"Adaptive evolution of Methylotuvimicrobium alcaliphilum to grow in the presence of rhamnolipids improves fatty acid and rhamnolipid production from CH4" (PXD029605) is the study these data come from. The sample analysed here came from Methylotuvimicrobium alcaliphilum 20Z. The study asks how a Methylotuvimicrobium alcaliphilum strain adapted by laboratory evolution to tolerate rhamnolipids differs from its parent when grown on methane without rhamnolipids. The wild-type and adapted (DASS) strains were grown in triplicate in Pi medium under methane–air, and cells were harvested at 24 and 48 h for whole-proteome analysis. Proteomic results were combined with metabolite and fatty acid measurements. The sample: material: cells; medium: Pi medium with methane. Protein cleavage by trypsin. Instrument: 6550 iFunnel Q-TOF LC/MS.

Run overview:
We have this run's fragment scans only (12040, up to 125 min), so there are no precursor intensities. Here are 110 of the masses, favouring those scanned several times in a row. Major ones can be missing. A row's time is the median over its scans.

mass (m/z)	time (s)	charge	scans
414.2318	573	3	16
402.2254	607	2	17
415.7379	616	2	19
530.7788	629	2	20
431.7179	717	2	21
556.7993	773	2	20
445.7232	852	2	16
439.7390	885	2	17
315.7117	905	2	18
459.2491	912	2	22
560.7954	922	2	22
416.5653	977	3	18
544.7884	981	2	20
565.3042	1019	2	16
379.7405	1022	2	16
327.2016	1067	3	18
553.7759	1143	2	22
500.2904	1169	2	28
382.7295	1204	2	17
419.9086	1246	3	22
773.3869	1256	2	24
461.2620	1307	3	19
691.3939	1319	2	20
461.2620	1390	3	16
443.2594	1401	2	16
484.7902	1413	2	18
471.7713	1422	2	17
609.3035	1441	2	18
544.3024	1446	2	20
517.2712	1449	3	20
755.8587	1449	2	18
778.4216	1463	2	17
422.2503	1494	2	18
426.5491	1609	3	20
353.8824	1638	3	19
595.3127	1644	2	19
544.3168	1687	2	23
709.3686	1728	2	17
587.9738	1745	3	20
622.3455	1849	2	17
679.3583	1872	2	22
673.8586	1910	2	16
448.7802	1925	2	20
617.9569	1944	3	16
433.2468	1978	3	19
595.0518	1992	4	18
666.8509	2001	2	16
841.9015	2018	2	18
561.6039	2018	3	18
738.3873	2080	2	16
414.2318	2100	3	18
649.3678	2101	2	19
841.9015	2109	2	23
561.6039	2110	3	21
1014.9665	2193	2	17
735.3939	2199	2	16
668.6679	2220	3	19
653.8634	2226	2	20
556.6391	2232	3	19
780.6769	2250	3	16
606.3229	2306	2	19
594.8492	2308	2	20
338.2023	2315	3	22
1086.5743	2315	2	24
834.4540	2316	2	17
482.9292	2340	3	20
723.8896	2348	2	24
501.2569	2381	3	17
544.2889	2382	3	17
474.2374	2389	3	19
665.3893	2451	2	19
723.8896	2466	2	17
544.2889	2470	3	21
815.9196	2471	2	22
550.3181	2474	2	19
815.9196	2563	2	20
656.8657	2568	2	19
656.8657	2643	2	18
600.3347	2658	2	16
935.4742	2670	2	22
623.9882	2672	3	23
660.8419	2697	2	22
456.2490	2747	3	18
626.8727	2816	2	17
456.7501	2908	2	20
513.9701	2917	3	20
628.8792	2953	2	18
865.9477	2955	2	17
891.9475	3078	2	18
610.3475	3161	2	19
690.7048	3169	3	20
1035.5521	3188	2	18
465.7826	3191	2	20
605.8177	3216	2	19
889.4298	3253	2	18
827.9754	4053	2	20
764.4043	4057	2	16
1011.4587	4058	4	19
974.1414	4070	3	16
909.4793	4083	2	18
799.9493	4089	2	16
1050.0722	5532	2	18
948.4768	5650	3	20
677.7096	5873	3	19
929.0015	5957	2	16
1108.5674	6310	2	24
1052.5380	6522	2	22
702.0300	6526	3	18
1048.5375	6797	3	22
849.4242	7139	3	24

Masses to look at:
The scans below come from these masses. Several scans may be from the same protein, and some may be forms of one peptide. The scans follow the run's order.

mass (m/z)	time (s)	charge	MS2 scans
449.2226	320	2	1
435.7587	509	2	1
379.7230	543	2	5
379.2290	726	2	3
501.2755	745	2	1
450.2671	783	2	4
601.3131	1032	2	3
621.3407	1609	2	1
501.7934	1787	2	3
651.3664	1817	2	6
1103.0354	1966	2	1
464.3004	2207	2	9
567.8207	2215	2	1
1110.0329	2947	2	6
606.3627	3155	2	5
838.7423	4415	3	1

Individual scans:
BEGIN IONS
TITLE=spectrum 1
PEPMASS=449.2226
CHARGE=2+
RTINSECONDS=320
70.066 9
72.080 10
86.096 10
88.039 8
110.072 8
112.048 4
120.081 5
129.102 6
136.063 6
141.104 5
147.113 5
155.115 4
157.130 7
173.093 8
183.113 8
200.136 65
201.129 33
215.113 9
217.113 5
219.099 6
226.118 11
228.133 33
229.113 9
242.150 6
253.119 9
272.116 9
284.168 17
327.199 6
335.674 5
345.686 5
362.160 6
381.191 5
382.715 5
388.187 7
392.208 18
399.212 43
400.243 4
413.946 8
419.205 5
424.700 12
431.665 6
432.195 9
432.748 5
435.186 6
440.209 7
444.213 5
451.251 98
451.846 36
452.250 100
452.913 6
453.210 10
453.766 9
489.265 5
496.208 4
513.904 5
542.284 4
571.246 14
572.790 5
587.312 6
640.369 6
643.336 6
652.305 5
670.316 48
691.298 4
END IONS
Match: NIVDGDHK
Confidence: very high
Source protein: DNA-directed RNA polymerase subunit beta (rpoB, G4STM5)
Annotation:
y1	147.113
y2	284.168
y5	571.246
y6	670.316
y7^2+	392.208
b2	228.133
b3	327.199
y1-18	129.102
y3-18	381.191
y6-18	652.305
a2	200.136
V immonium	72.080
L/I immonium	86.096
D immonium	88.039
H immonium	110.072

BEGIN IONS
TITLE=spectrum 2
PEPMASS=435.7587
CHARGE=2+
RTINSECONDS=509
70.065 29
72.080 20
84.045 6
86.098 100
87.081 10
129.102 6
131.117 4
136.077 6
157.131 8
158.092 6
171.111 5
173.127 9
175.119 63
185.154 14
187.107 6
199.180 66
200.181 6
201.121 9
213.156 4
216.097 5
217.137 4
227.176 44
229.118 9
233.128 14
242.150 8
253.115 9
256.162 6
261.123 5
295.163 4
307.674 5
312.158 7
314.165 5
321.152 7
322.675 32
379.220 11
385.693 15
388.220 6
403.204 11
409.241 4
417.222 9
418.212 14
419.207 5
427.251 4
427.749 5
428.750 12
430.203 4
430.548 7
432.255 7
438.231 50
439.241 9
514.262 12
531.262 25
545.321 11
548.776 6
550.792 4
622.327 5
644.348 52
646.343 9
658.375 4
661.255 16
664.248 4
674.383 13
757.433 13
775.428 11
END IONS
Match: LLIQNNR
Confidence: high
Source protein: ATP synthase subunit delta (atpH, G4SWW6)
Annotation:
y1	175.119
y3	403.204
y4	531.262
y5	644.348
y5^2+	322.675
y6	757.433
y6^2+	379.220
b2	227.176
y1-17	158.092
y5-17^2+	314.165
a2	199.180
p-17^2+	427.251
int. IQ	242.150
Q-17 immonium	84.045
L/I immonium	86.098

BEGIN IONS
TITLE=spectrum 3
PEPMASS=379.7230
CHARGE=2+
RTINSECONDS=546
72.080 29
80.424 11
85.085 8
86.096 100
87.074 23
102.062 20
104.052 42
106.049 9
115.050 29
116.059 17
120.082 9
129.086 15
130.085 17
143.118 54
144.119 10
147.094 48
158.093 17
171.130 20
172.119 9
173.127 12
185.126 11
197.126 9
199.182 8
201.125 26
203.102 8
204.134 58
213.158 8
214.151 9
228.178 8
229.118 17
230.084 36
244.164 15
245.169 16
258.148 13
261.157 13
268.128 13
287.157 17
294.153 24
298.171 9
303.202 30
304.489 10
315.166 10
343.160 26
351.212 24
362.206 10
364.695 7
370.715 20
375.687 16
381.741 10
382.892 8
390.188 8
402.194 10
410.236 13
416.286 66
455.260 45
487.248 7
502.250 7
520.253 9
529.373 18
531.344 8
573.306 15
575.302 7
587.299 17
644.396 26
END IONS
Match: GGDILVGK
Confidence: very high
Source protein: DNA-directed RNA polymerase subunit beta (rpoB, G4STM5)
Annotation:
y2	204.134
y3	303.202
y4	416.286
y5	529.373
y6	644.396
y7^2+	351.212
b2	115.050
b4	343.160
y1-17	130.085
a4	315.166
p-18^2+	370.715
V immonium	72.080
L/I immonium	86.096

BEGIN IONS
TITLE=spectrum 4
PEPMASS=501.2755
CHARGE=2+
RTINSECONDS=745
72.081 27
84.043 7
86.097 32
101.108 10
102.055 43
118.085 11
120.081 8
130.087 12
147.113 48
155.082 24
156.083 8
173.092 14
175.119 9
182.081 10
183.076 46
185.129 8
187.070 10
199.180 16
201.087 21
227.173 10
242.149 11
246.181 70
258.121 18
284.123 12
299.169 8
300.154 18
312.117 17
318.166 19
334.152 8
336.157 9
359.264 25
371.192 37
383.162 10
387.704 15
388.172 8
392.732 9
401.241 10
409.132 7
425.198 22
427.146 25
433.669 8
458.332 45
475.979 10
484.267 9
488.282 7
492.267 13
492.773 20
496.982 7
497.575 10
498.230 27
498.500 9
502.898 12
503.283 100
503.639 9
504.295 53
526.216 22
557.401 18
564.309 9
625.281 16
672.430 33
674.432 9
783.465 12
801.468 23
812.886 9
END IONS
Match: EAEDVVIVK
Confidence: very high
Source protein: Transcription elongation factor GreA (greA, G4T1R0)
Annotation:
y1	147.113
y2	246.181
y3	359.264
y4	458.332
y5	557.401
y6	672.430
y7	801.468
y7^2+	401.241
b2	201.087
y1-17	130.087
y7-18	783.465
b2-18	183.076
b3-18	312.117
b4-18	427.146
b5-18	526.216
b6-18	625.281
a1	102.055
a2	173.092
p-18^2+	492.267
V immonium	72.081
E-18 immonium	84.043
L/I immonium	86.097
K immonium	101.108

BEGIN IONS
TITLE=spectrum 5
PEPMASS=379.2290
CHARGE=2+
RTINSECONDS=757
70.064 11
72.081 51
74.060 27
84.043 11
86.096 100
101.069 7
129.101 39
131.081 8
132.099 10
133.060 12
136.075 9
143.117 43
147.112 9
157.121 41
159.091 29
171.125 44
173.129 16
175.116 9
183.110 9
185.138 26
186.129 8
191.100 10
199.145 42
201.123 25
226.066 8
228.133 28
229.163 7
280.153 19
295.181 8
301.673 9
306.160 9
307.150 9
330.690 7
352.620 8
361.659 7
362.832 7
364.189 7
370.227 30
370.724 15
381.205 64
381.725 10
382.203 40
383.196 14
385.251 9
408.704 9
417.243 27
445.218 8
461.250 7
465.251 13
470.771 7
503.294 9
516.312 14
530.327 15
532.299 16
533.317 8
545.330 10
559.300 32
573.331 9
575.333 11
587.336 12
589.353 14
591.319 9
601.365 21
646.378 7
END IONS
Match: GVAILER
Confidence: high
Source protein: Oxidoreductase, thiamine diP-binding and 4Fe-4S cluster binding protein (MEALZ_3939, G4T0J1)
Annotation:
y1	175.116
y3	417.243
y4	530.327
y5	601.365
b3	228.133
a2	129.101
p-18^2+	370.227
V immonium	72.081
E-18 immonium	84.043
L/I immonium	86.096

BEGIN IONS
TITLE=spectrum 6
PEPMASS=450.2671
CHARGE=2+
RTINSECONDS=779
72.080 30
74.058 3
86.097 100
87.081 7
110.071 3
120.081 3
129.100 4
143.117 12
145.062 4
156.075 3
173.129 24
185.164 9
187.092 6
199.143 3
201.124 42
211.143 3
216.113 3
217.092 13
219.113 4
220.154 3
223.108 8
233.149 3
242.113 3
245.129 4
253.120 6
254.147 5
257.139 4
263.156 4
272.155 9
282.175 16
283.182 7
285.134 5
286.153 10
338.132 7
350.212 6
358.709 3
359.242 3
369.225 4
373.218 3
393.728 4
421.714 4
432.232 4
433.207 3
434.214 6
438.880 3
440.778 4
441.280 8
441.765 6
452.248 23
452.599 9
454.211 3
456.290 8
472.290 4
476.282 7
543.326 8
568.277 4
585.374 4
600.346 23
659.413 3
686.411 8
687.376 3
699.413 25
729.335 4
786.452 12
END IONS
Match: ISVGSPIAR
Confidence: very high
Source protein: Transcription elongation factor GreA (greA, G4T1R0)
Annotation:
y3	359.242
y4	456.290
y5	543.326
y6	600.346
y7	699.413
y7^2+	350.212
y8	786.452
y8^2+	393.728
b2	201.124
y5-18^2+	263.156
a2	173.129
int. GS	145.062
int. PI	211.143
int. GSP	242.113
V immonium	72.080
L/I immonium	86.097

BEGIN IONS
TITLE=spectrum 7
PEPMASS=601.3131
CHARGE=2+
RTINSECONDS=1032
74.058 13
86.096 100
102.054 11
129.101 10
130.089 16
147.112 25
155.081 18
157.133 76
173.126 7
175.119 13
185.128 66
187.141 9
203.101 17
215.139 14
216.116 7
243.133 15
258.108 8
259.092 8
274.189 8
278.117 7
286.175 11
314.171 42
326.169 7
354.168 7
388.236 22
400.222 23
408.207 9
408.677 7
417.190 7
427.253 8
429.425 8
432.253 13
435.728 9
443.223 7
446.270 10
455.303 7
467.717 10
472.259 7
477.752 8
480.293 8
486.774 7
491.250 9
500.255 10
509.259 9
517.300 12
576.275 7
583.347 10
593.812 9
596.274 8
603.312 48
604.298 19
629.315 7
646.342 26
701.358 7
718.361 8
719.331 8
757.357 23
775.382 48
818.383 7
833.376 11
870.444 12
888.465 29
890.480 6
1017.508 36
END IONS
Match: ALEIEEEQIK
Confidence: high
Source protein: DNA-directed RNA polymerase subunit beta (rpoB, G4STM5)
Annotation:
y1	147.112
y4	517.300
y5	646.342
y6	775.382
y7	888.465
y8	1017.508
y8^2+	509.259
b2	185.128
b3	314.171
b4	427.253
y1-18	129.101
y5-17	629.315
y7-18^2+	435.728
y8-18^2+	500.255
a2	157.133
a3	286.175
int. LE-28	215.139
int. LE	243.133
int. EQ	258.108
int. EE	259.092
L/I immonium	86.096
E immonium	102.054

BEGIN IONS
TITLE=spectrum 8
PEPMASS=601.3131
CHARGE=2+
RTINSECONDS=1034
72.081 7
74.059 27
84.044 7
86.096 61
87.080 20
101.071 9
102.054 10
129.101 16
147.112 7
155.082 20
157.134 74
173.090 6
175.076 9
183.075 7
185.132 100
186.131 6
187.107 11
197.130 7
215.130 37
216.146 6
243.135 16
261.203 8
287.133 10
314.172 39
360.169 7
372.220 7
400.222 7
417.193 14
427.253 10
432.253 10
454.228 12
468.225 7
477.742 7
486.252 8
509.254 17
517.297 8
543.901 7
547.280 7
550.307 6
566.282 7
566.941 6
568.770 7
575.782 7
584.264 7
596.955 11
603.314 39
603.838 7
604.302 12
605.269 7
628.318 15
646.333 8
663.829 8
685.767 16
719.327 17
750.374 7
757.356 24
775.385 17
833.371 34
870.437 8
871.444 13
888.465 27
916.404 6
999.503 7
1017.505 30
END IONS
The same precursor as scan 7 and at about the same time. Recurring here: that scan's b4, y1, y4, y5, y6, y7, y8 and y8^2+.
Match: ALEIEEEQIK
Confidence: high
Source protein: DNA-directed RNA polymerase subunit beta (rpoB, G4STM5)
Annotation:
y1	147.112
y4	517.297
y5	646.333
y6	775.385
y7	888.465
y8	1017.505
y8^2+	509.254
b2	185.132
b3	314.172
b4	427.253
y1-18	129.101
y5-18	628.318
y7-17	871.444
y8-18	999.503
a2	157.134
int. LE	243.135
E-18 immonium	84.044
L/I immonium	86.096
Q immonium	101.071
E immonium	102.054

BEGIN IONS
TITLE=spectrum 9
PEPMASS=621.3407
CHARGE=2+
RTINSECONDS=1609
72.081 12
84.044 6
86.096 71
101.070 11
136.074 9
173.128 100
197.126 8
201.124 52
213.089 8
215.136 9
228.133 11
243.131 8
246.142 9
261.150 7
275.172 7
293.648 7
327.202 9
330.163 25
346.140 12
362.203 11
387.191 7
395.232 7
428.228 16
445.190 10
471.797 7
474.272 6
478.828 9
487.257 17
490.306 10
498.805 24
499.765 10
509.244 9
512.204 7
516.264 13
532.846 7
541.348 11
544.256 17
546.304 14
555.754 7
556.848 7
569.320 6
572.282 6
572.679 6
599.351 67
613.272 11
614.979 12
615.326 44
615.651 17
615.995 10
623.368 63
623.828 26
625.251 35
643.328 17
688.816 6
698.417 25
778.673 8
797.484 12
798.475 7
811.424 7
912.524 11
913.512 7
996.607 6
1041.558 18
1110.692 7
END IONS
Match: SLEDVVPNIQK
Confidence: very high
Source protein: Methyl-accepting chemotaxis sensory transducer (MEALZ_2939, G4T174)
Annotation:
y2	275.172
y5	599.351
y6	698.417
y7	797.484
y8	912.524
y9	1041.558
b2	201.124
b3	330.163
b4	445.190
b5	544.256
b6	643.328
y10-17^2+	569.320
a2	173.128
a5	516.264
int. VP	197.126
int. NI	228.133
int. LE	243.131
V immonium	72.081
E-18 immonium	84.044
L/I immonium	86.096
Q immonium	101.070

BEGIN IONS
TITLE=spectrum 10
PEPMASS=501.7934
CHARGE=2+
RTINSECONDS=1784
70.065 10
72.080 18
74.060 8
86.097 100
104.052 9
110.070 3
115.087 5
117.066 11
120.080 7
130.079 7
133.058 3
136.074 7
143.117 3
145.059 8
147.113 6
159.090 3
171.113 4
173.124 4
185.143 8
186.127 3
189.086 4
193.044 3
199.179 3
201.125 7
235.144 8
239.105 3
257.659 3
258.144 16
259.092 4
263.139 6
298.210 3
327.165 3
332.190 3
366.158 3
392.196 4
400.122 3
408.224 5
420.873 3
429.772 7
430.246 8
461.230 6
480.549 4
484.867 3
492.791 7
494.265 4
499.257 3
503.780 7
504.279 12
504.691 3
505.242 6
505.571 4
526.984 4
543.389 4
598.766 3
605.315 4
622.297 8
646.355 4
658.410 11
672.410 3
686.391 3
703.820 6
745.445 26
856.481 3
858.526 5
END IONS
Match: SGLSDVALLK
Confidence: very high
Source protein: Oxidoreductase, thiamine diP-binding and 4Fe-4S cluster binding protein (MEALZ_3939, G4T0J1)
Annotation:
y1	147.113
y5	543.389
y6	658.410
y7	745.445
y8	858.526
y8^2+	429.772
b2	145.059
b3	258.144
b9	856.481
b4-18	327.165
a2	117.066
p-18^2+	492.791
int. GL-28	143.117
int. GL	171.113
int. LS	201.125
int. ALL	298.210
V immonium	72.080
L/I immonium	86.097

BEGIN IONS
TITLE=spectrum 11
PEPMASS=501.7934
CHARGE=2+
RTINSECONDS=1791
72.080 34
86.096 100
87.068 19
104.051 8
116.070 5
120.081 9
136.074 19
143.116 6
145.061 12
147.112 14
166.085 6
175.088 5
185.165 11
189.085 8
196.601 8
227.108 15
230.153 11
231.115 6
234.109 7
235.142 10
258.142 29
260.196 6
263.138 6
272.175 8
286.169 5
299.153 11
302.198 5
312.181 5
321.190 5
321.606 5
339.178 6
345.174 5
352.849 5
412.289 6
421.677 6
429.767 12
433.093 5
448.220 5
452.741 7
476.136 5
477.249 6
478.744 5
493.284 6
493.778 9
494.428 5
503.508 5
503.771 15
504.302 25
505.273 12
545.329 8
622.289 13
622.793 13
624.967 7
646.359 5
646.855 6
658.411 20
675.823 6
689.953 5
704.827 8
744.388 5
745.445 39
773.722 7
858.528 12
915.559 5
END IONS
The same precursor as scan 10 and at about the same time. Shared peaks include that scan's b2, b3, y1, y6, y7, y8 and y8^2+.
Match: SGLSDVALLK
Confidence: very high
Source protein: Oxidoreductase, thiamine diP-binding and 4Fe-4S cluster binding protein (MEALZ_3939, G4T0J1)
Annotation:
y1	147.112
y2	260.196
y6	658.411
y7	745.445
y8	858.528
y8^2+	429.767
y9	915.559
b2	145.061
b3	258.142
b4	345.174
a3	230.153
p-17^2+	493.284
V immonium	72.080
L/I immonium	86.096

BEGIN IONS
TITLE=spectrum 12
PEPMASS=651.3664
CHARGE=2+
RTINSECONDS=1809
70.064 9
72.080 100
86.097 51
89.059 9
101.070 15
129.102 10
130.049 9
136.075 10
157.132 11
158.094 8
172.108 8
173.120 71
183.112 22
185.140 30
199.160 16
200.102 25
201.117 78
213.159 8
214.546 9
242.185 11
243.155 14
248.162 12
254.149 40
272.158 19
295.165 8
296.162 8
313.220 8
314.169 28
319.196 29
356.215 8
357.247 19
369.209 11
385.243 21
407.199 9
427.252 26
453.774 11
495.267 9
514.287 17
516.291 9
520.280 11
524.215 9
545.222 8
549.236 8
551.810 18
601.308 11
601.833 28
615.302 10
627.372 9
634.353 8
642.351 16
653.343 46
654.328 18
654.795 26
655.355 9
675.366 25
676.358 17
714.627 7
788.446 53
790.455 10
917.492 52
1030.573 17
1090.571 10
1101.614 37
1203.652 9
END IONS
Match: VTALEINELATK
Confidence: very high
Source protein: Methyl-accepting chemotaxis sensory transducer (MEALZ_2939, G4T174)
Annotation:
y2	248.162
y3	319.196
y6	675.366
y7	788.446
y8	917.492
y9	1030.573
y10	1101.614
y11^2+	601.833
b3	272.158
b4	385.243
b5	514.287
b6	627.372
y1-18	129.102
b2-18	183.112
b3-18	254.149
a4	357.247
p-18^2+	642.351
int. ALE-18	296.162
int. ALE	314.169
int. LEI	356.215
int. ALEI	427.252
V immonium	72.080
L/I immonium	86.097

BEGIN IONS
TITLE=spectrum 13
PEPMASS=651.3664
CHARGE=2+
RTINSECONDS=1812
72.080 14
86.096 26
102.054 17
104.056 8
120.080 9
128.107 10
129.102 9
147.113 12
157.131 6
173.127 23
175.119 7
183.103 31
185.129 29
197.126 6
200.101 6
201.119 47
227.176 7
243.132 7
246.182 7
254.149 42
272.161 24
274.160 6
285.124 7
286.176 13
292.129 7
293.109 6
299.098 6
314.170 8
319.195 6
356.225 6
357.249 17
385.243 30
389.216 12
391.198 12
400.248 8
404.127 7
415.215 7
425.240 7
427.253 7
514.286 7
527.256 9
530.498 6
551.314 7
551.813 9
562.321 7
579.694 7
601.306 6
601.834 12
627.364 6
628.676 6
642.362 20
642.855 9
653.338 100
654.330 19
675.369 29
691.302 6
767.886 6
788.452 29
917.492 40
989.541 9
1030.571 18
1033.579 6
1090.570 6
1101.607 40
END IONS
The same precursor as scan 12 and at about the same time. The peaks in common include that scan's b6, y3, y6, y7, y8, y9, y10 and y11^2+.
Match: VTALEINELATK
Confidence: very high
Source protein: Methyl-accepting chemotaxis sensory transducer (MEALZ_2939, G4T174)
Annotation:
y1	147.113
y3	319.195
y6	675.369
y7	788.452
y8	917.492
y9	1030.571
y10	1101.607
y10^2+	551.314
y11^2+	601.834
b3	272.161
b4	385.243
b5	514.286
b6	627.364
y1-18	129.102
b3-18	254.149
a2	173.127
a4	357.249
p-18^2+	642.362
p-17^2+	642.855
int. AL-28	157.131
int. AL	185.129
int. LE	243.132
int. TAL	286.176
int. ALE	314.170
int. TALE	415.215
int. ALEI	427.253
V immonium	72.080
L/I immonium	86.096
E immonium	102.054
y10^2+ 13C	551.813

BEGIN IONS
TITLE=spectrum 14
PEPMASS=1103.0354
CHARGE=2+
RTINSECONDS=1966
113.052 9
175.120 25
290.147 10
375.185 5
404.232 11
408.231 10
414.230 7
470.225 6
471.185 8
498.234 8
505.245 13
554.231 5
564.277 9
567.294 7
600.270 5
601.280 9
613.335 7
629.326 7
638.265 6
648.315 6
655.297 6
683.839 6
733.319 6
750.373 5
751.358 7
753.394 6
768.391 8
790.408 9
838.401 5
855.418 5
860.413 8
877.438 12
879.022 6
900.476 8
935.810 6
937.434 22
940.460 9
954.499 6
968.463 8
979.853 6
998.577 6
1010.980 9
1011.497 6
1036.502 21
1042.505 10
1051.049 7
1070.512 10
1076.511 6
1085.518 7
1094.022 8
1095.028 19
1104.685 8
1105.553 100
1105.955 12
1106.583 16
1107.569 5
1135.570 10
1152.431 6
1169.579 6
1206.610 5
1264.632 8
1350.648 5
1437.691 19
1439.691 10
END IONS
Match: ALSGPDNLSSGAVVNQEYLDR
Confidence: very high
Source protein: DNA-directed RNA polymerase subunit beta (rpoB, G4STM5)
Annotation:
y1	175.120
y2	290.147
y7	937.434
y8	1036.502
y9	1135.570
y10	1206.610
y12	1350.648
y13	1437.691
y19^2+	1010.980
b7	655.297
b8	768.391
b9	855.418
b12	1070.512
b13	1169.579
b8-18	750.373
b8-17	751.358
b9-17	838.401
p-18^2+	1094.022

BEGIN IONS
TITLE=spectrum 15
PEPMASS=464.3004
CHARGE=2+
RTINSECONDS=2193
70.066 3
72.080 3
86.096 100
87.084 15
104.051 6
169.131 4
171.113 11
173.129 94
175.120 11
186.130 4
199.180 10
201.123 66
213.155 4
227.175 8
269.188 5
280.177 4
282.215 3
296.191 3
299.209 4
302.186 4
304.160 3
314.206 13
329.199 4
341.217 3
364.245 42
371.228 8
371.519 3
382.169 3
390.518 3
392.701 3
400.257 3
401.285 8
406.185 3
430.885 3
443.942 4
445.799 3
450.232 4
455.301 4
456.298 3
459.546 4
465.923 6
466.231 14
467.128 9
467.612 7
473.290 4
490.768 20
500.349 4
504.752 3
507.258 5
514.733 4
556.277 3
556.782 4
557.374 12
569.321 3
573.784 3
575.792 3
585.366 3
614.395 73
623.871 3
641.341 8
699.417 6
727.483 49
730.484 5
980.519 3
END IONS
Match: SLIGGVLIR
Confidence: very high
Source protein: ATP synthase subunit delta (atpH, G4SWW6)
Annotation:
y1	175.120
y3	401.285
y4	500.349
y5	557.374
y6	614.395
y7	727.483
y7^2+	364.245
b2	201.123
b3	314.206
b4	371.228
a2	173.129
p-18^2+	455.301
int. IG	171.113
int. LI-28	199.180
int. LI	227.175
int. LIGG	341.217
V immonium	72.080
L/I immonium	86.096

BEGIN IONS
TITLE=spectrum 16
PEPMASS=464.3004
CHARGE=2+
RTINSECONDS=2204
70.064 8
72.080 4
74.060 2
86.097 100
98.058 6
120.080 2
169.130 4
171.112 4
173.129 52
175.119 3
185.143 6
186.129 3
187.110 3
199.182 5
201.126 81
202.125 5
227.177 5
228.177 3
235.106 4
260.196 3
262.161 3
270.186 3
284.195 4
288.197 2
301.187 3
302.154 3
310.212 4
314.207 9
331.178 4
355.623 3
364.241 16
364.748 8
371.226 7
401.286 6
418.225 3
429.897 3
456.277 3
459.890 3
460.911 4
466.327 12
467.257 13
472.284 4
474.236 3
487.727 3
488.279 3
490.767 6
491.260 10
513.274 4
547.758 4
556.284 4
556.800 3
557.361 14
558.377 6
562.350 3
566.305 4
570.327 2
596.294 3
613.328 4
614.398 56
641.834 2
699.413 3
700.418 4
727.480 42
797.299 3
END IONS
Same precursor as scan 15 and at about the same time. Recurring here: that scan's b2, b3, b4, y1, y3, y6, y7 and y7^2+.
Match: SLIGGVLIR
Confidence: high
Source protein: ATP synthase subunit delta (atpH, G4SWW6)
Annotation:
y1	175.119
y3	401.286
y6	614.398
y7	727.480
y7^2+	364.241
b2	201.126
b3	314.207
b4	371.226
a2	173.129
int. IG	171.112
int. LI-28	199.182
int. LI	227.177
int. LIG	284.195
V immonium	72.080
L/I immonium	86.097

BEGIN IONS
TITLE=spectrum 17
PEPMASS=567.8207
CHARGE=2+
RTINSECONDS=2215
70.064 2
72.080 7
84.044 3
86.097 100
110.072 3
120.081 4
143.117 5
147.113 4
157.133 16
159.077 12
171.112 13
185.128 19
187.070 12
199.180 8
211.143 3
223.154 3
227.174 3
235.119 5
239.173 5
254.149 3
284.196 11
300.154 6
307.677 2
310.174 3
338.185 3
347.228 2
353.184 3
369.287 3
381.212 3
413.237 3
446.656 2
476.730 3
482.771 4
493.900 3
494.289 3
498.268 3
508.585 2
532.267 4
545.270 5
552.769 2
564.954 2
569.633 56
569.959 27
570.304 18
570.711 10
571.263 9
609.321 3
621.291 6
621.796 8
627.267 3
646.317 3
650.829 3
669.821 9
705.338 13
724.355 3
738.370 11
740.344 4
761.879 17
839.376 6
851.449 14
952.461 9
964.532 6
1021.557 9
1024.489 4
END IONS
Match: IGLIEDIAYK
Confidence: very high
Source protein: Methyl-accepting chemotaxis sensory transducer (MEALZ_2939, G4T174)
Annotation:
y1	147.113
y2	310.174
y3	381.212
y4	494.289
y5	609.321
y6	738.370
y7	851.449
y8	964.532
y8^2+	482.771
y9	1021.557
b2	171.112
b3	284.196
a2	143.117
int. DIA	300.154
int. GLIE	413.237
E-18 immonium	84.044
L/I immonium	86.097

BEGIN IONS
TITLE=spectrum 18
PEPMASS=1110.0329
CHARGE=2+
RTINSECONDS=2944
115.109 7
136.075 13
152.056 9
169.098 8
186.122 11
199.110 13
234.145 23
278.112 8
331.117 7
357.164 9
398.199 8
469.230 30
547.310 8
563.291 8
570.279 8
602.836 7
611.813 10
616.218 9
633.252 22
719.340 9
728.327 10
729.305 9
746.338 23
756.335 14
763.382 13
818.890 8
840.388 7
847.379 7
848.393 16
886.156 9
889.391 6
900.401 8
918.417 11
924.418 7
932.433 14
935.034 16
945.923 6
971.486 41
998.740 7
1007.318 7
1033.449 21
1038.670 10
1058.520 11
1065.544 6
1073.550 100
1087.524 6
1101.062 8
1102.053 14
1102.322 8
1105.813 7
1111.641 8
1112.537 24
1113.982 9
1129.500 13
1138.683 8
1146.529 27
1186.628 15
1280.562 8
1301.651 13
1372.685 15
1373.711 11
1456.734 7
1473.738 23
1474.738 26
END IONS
Match: YNPEEITADIPNVSEEALSK
Confidence: very high
Source protein: DNA-directed RNA polymerase subunit beta (rpoB, G4STM5)
Annotation:
y2	234.145
y5	547.310
y7	763.382
y10	1073.550
y11	1186.628
y12	1301.651
y13	1372.685
y14	1473.738
y18^2+	971.486
b2	278.112
b5	633.252
b6	746.338
b7	847.379
b8	918.417
b9	1033.449
b10	1146.529
y14-17	1456.734
b5-17	616.218
b6-18	728.327
b6-17	729.305
b8-18	900.401
b10-17	1129.500
int. PEEI	469.230
int. PEEIT	570.279
Y immonium	136.075
y14 13C	1474.738

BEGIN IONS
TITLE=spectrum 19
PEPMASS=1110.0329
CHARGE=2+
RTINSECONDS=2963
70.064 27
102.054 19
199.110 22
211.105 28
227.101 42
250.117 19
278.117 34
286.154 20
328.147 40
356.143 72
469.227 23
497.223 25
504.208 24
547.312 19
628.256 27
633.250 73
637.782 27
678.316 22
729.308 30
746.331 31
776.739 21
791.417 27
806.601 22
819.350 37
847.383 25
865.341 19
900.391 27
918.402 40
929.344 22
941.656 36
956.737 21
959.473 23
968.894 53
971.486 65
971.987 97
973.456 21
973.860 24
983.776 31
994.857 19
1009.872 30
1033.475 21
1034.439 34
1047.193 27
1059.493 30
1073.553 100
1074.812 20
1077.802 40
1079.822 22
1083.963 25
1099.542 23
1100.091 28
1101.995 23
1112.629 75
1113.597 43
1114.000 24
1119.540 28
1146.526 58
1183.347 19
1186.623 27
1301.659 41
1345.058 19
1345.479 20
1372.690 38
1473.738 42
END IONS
Same precursor as scan 18 and at about the same time. The peaks in common include scan 18's b10, y5, y10, y11, y12, y13, y14 and y18^2+.
Match: YNPEEITADIPNVSEEALSK
Confidence: high
Source protein: DNA-directed RNA polymerase subunit beta (rpoB, G4STM5)
Annotation:
y5	547.312
y10	1073.553
y11	1186.623
y12	1301.659
y13	1372.690
y14	1473.738
y18^2+	971.486
b2	278.117
b4	504.208
b5	633.250
b6	746.331
b7	847.383
b10	1146.526
y9-17	959.473
b6-17	729.308
a2	250.117
int. PEE	356.143
int. PEEI	469.227
P immonium	70.064
E immonium	102.054
y18^2+ 13C	971.987

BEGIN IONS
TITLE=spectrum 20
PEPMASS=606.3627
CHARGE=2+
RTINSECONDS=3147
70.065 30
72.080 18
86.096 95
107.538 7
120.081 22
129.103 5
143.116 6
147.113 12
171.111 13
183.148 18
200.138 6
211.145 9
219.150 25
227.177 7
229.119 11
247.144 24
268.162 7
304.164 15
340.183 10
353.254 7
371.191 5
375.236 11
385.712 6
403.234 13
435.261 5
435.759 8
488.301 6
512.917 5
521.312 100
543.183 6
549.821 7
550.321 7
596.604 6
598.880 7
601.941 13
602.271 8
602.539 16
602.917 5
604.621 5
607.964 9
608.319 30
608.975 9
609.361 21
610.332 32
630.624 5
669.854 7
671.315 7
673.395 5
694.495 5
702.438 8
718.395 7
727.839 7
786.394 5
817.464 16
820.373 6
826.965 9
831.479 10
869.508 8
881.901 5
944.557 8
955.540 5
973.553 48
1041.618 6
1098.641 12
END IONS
Match: IGPLETILLDK
Confidence: very high
Source protein: Oxidoreductase, thiamine diP-binding and 4Fe-4S cluster binding protein (MEALZ_3939, G4T0J1)
Annotation:
y1	147.113
y4	488.301
y6	702.438
y7	831.479
y8	944.557
y9	1041.618
y9^2+	521.312
y10	1098.641
y10^2+	549.821
b2	171.111
b3	268.162
y1-18	129.103
a2	143.116
int. PLE	340.183
P immonium	70.065
L/I immonium	86.096
y10^2+ 13C	550.321

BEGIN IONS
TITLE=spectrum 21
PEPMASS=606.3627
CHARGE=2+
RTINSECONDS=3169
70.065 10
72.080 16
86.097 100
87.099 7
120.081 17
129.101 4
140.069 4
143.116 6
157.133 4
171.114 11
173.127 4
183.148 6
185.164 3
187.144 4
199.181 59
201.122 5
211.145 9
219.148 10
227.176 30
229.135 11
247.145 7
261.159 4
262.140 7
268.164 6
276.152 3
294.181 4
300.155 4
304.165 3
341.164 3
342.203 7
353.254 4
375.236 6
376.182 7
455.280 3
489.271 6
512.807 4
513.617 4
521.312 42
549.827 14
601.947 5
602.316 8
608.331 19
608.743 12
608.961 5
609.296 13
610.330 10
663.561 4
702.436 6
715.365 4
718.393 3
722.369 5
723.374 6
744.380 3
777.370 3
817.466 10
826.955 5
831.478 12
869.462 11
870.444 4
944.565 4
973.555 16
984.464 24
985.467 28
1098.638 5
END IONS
Same precursor as scan 20 and at about the same time. Recurring here: scan 20's b2, b3, y6, y7, y8, y9^2+, y10 and y10^2+.
Match: IGPLETILLDK
Confidence: very high
Source protein: Oxidoreductase, thiamine diP-binding and 4Fe-4S cluster binding protein (MEALZ_3939, G4T0J1)
Annotation:
y2	262.140
y6	702.436
y7	831.478
y8	944.565
y9^2+	521.312
y10	1098.638
y10^2+	549.827
b2	171.114
b3	268.164
y1-18	129.101
y9-17^2+	512.807
a2	143.116
P immonium	70.065
L/I immonium	86.097
L/I immonium 13C	87.099
Probable co-eluting peptide: IIDFLADEFK (2+), giving b2 227.176, y2 294.181, b3 342.203, b4 489.271, y6 722.369, y8 984.464

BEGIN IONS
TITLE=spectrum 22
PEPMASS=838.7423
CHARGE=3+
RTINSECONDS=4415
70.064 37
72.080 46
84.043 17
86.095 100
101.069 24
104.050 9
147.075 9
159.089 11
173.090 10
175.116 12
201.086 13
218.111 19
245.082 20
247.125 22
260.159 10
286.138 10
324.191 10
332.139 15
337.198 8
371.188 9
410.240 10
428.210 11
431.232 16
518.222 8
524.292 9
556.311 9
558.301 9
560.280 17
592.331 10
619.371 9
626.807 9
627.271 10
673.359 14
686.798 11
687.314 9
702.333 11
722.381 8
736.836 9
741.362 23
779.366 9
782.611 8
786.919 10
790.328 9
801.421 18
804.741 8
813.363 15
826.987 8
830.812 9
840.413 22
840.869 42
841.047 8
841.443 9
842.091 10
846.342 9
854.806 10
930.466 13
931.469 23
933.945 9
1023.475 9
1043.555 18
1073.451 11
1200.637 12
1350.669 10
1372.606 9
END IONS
Match: MEDENINVQLEGVIEQIEQQR
Confidence: very high
Source protein: DNA-directed RNA polymerase subunit beta (rpoB, G4STM5)
Annotation:
y1	175.116
y3	431.232
y4	560.280
y5	673.359
y6	801.421
y7	930.466
y8	1043.555
b7	846.342
b9	1073.451
b12	1372.606
int. EGV	286.138
V immonium	72.080
E-18 immonium	84.043
L/I immonium	86.095
M immonium	104.050

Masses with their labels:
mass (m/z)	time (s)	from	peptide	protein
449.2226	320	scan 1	NIVDGDHK	rpoB
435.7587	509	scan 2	LLIQNNR	atpH
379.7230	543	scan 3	GGDILVGK	rpoB
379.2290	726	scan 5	GVAILER	Oxidoreductase, thiamine diP-binding and 4Fe-4S cluster binding protein (G4T0J1)
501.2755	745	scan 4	EAEDVVIVK	greA
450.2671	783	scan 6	ISVGSPIAR	greA
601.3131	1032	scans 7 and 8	ALEIEEEQIK	rpoB
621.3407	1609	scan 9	SLEDVVPNIQK	Methyl-accepting chemotaxis sensory transducer (G4T174)
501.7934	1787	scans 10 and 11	SGLSDVALLK	Oxidoreductase, thiamine diP-binding and 4Fe-4S cluster binding protein (G4T0J1)
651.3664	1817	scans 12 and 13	VTALEINELATK	Methyl-accepting chemotaxis sensory transducer (G4T174)
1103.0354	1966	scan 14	ALSGPDNLSSGAVVNQEYLDR	rpoB
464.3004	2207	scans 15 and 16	SLIGGVLIR	atpH
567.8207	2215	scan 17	IGLIEDIAYK	Methyl-accepting chemotaxis sensory transducer (G4T174)
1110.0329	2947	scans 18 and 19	YNPEEITADIPNVSEEALSK	rpoB
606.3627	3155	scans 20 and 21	IGPLETILLDK	Oxidoreductase, thiamine diP-binding and 4Fe-4S cluster binding protein (G4T0J1)
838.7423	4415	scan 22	MEDENINVQLEGVIEQIEQQR	rpoB

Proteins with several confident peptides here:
- Scans 1, 3, 7, 8, 14, 18, 19 and 22: 6 peptides of DNA-directed RNA polymerase subunit beta (rpoB, G4STM5). These scans cover residues 851-870, 885-892, 951-960, 990-1010, 1021-1041 and 1323-1330 of its 1358 residues.
- Scans 2, 15 and 16: 2 peptides of ATP synthase subunit delta (atpH, G4SWW6). These scans cover residues 80-86 and 147-155 of its 177 residues.
- Scans 4 and 6: 2 peptides of Transcription elongation factor GreA (greA, G4T1R0). These scans cover residues 120-128 and 134-142 of its 158 residues.
- Scans 5, 10, 11, 20 and 21: 3 peptides of Oxidoreductase, thiamine diP-binding and 4Fe-4S cluster binding protein (MEALZ_3939, G4T0J1). These scans cover residues 325-331, 626-635 and 951-961 of its 1610 residues.
- Scans 9, 12, 13 and 17: 3 peptides of Methyl-accepting chemotaxis sensory transducer (MEALZ_2939, G4T174). These scans cover residues 479-488, 526-537 and 548-558 of its 677 residues.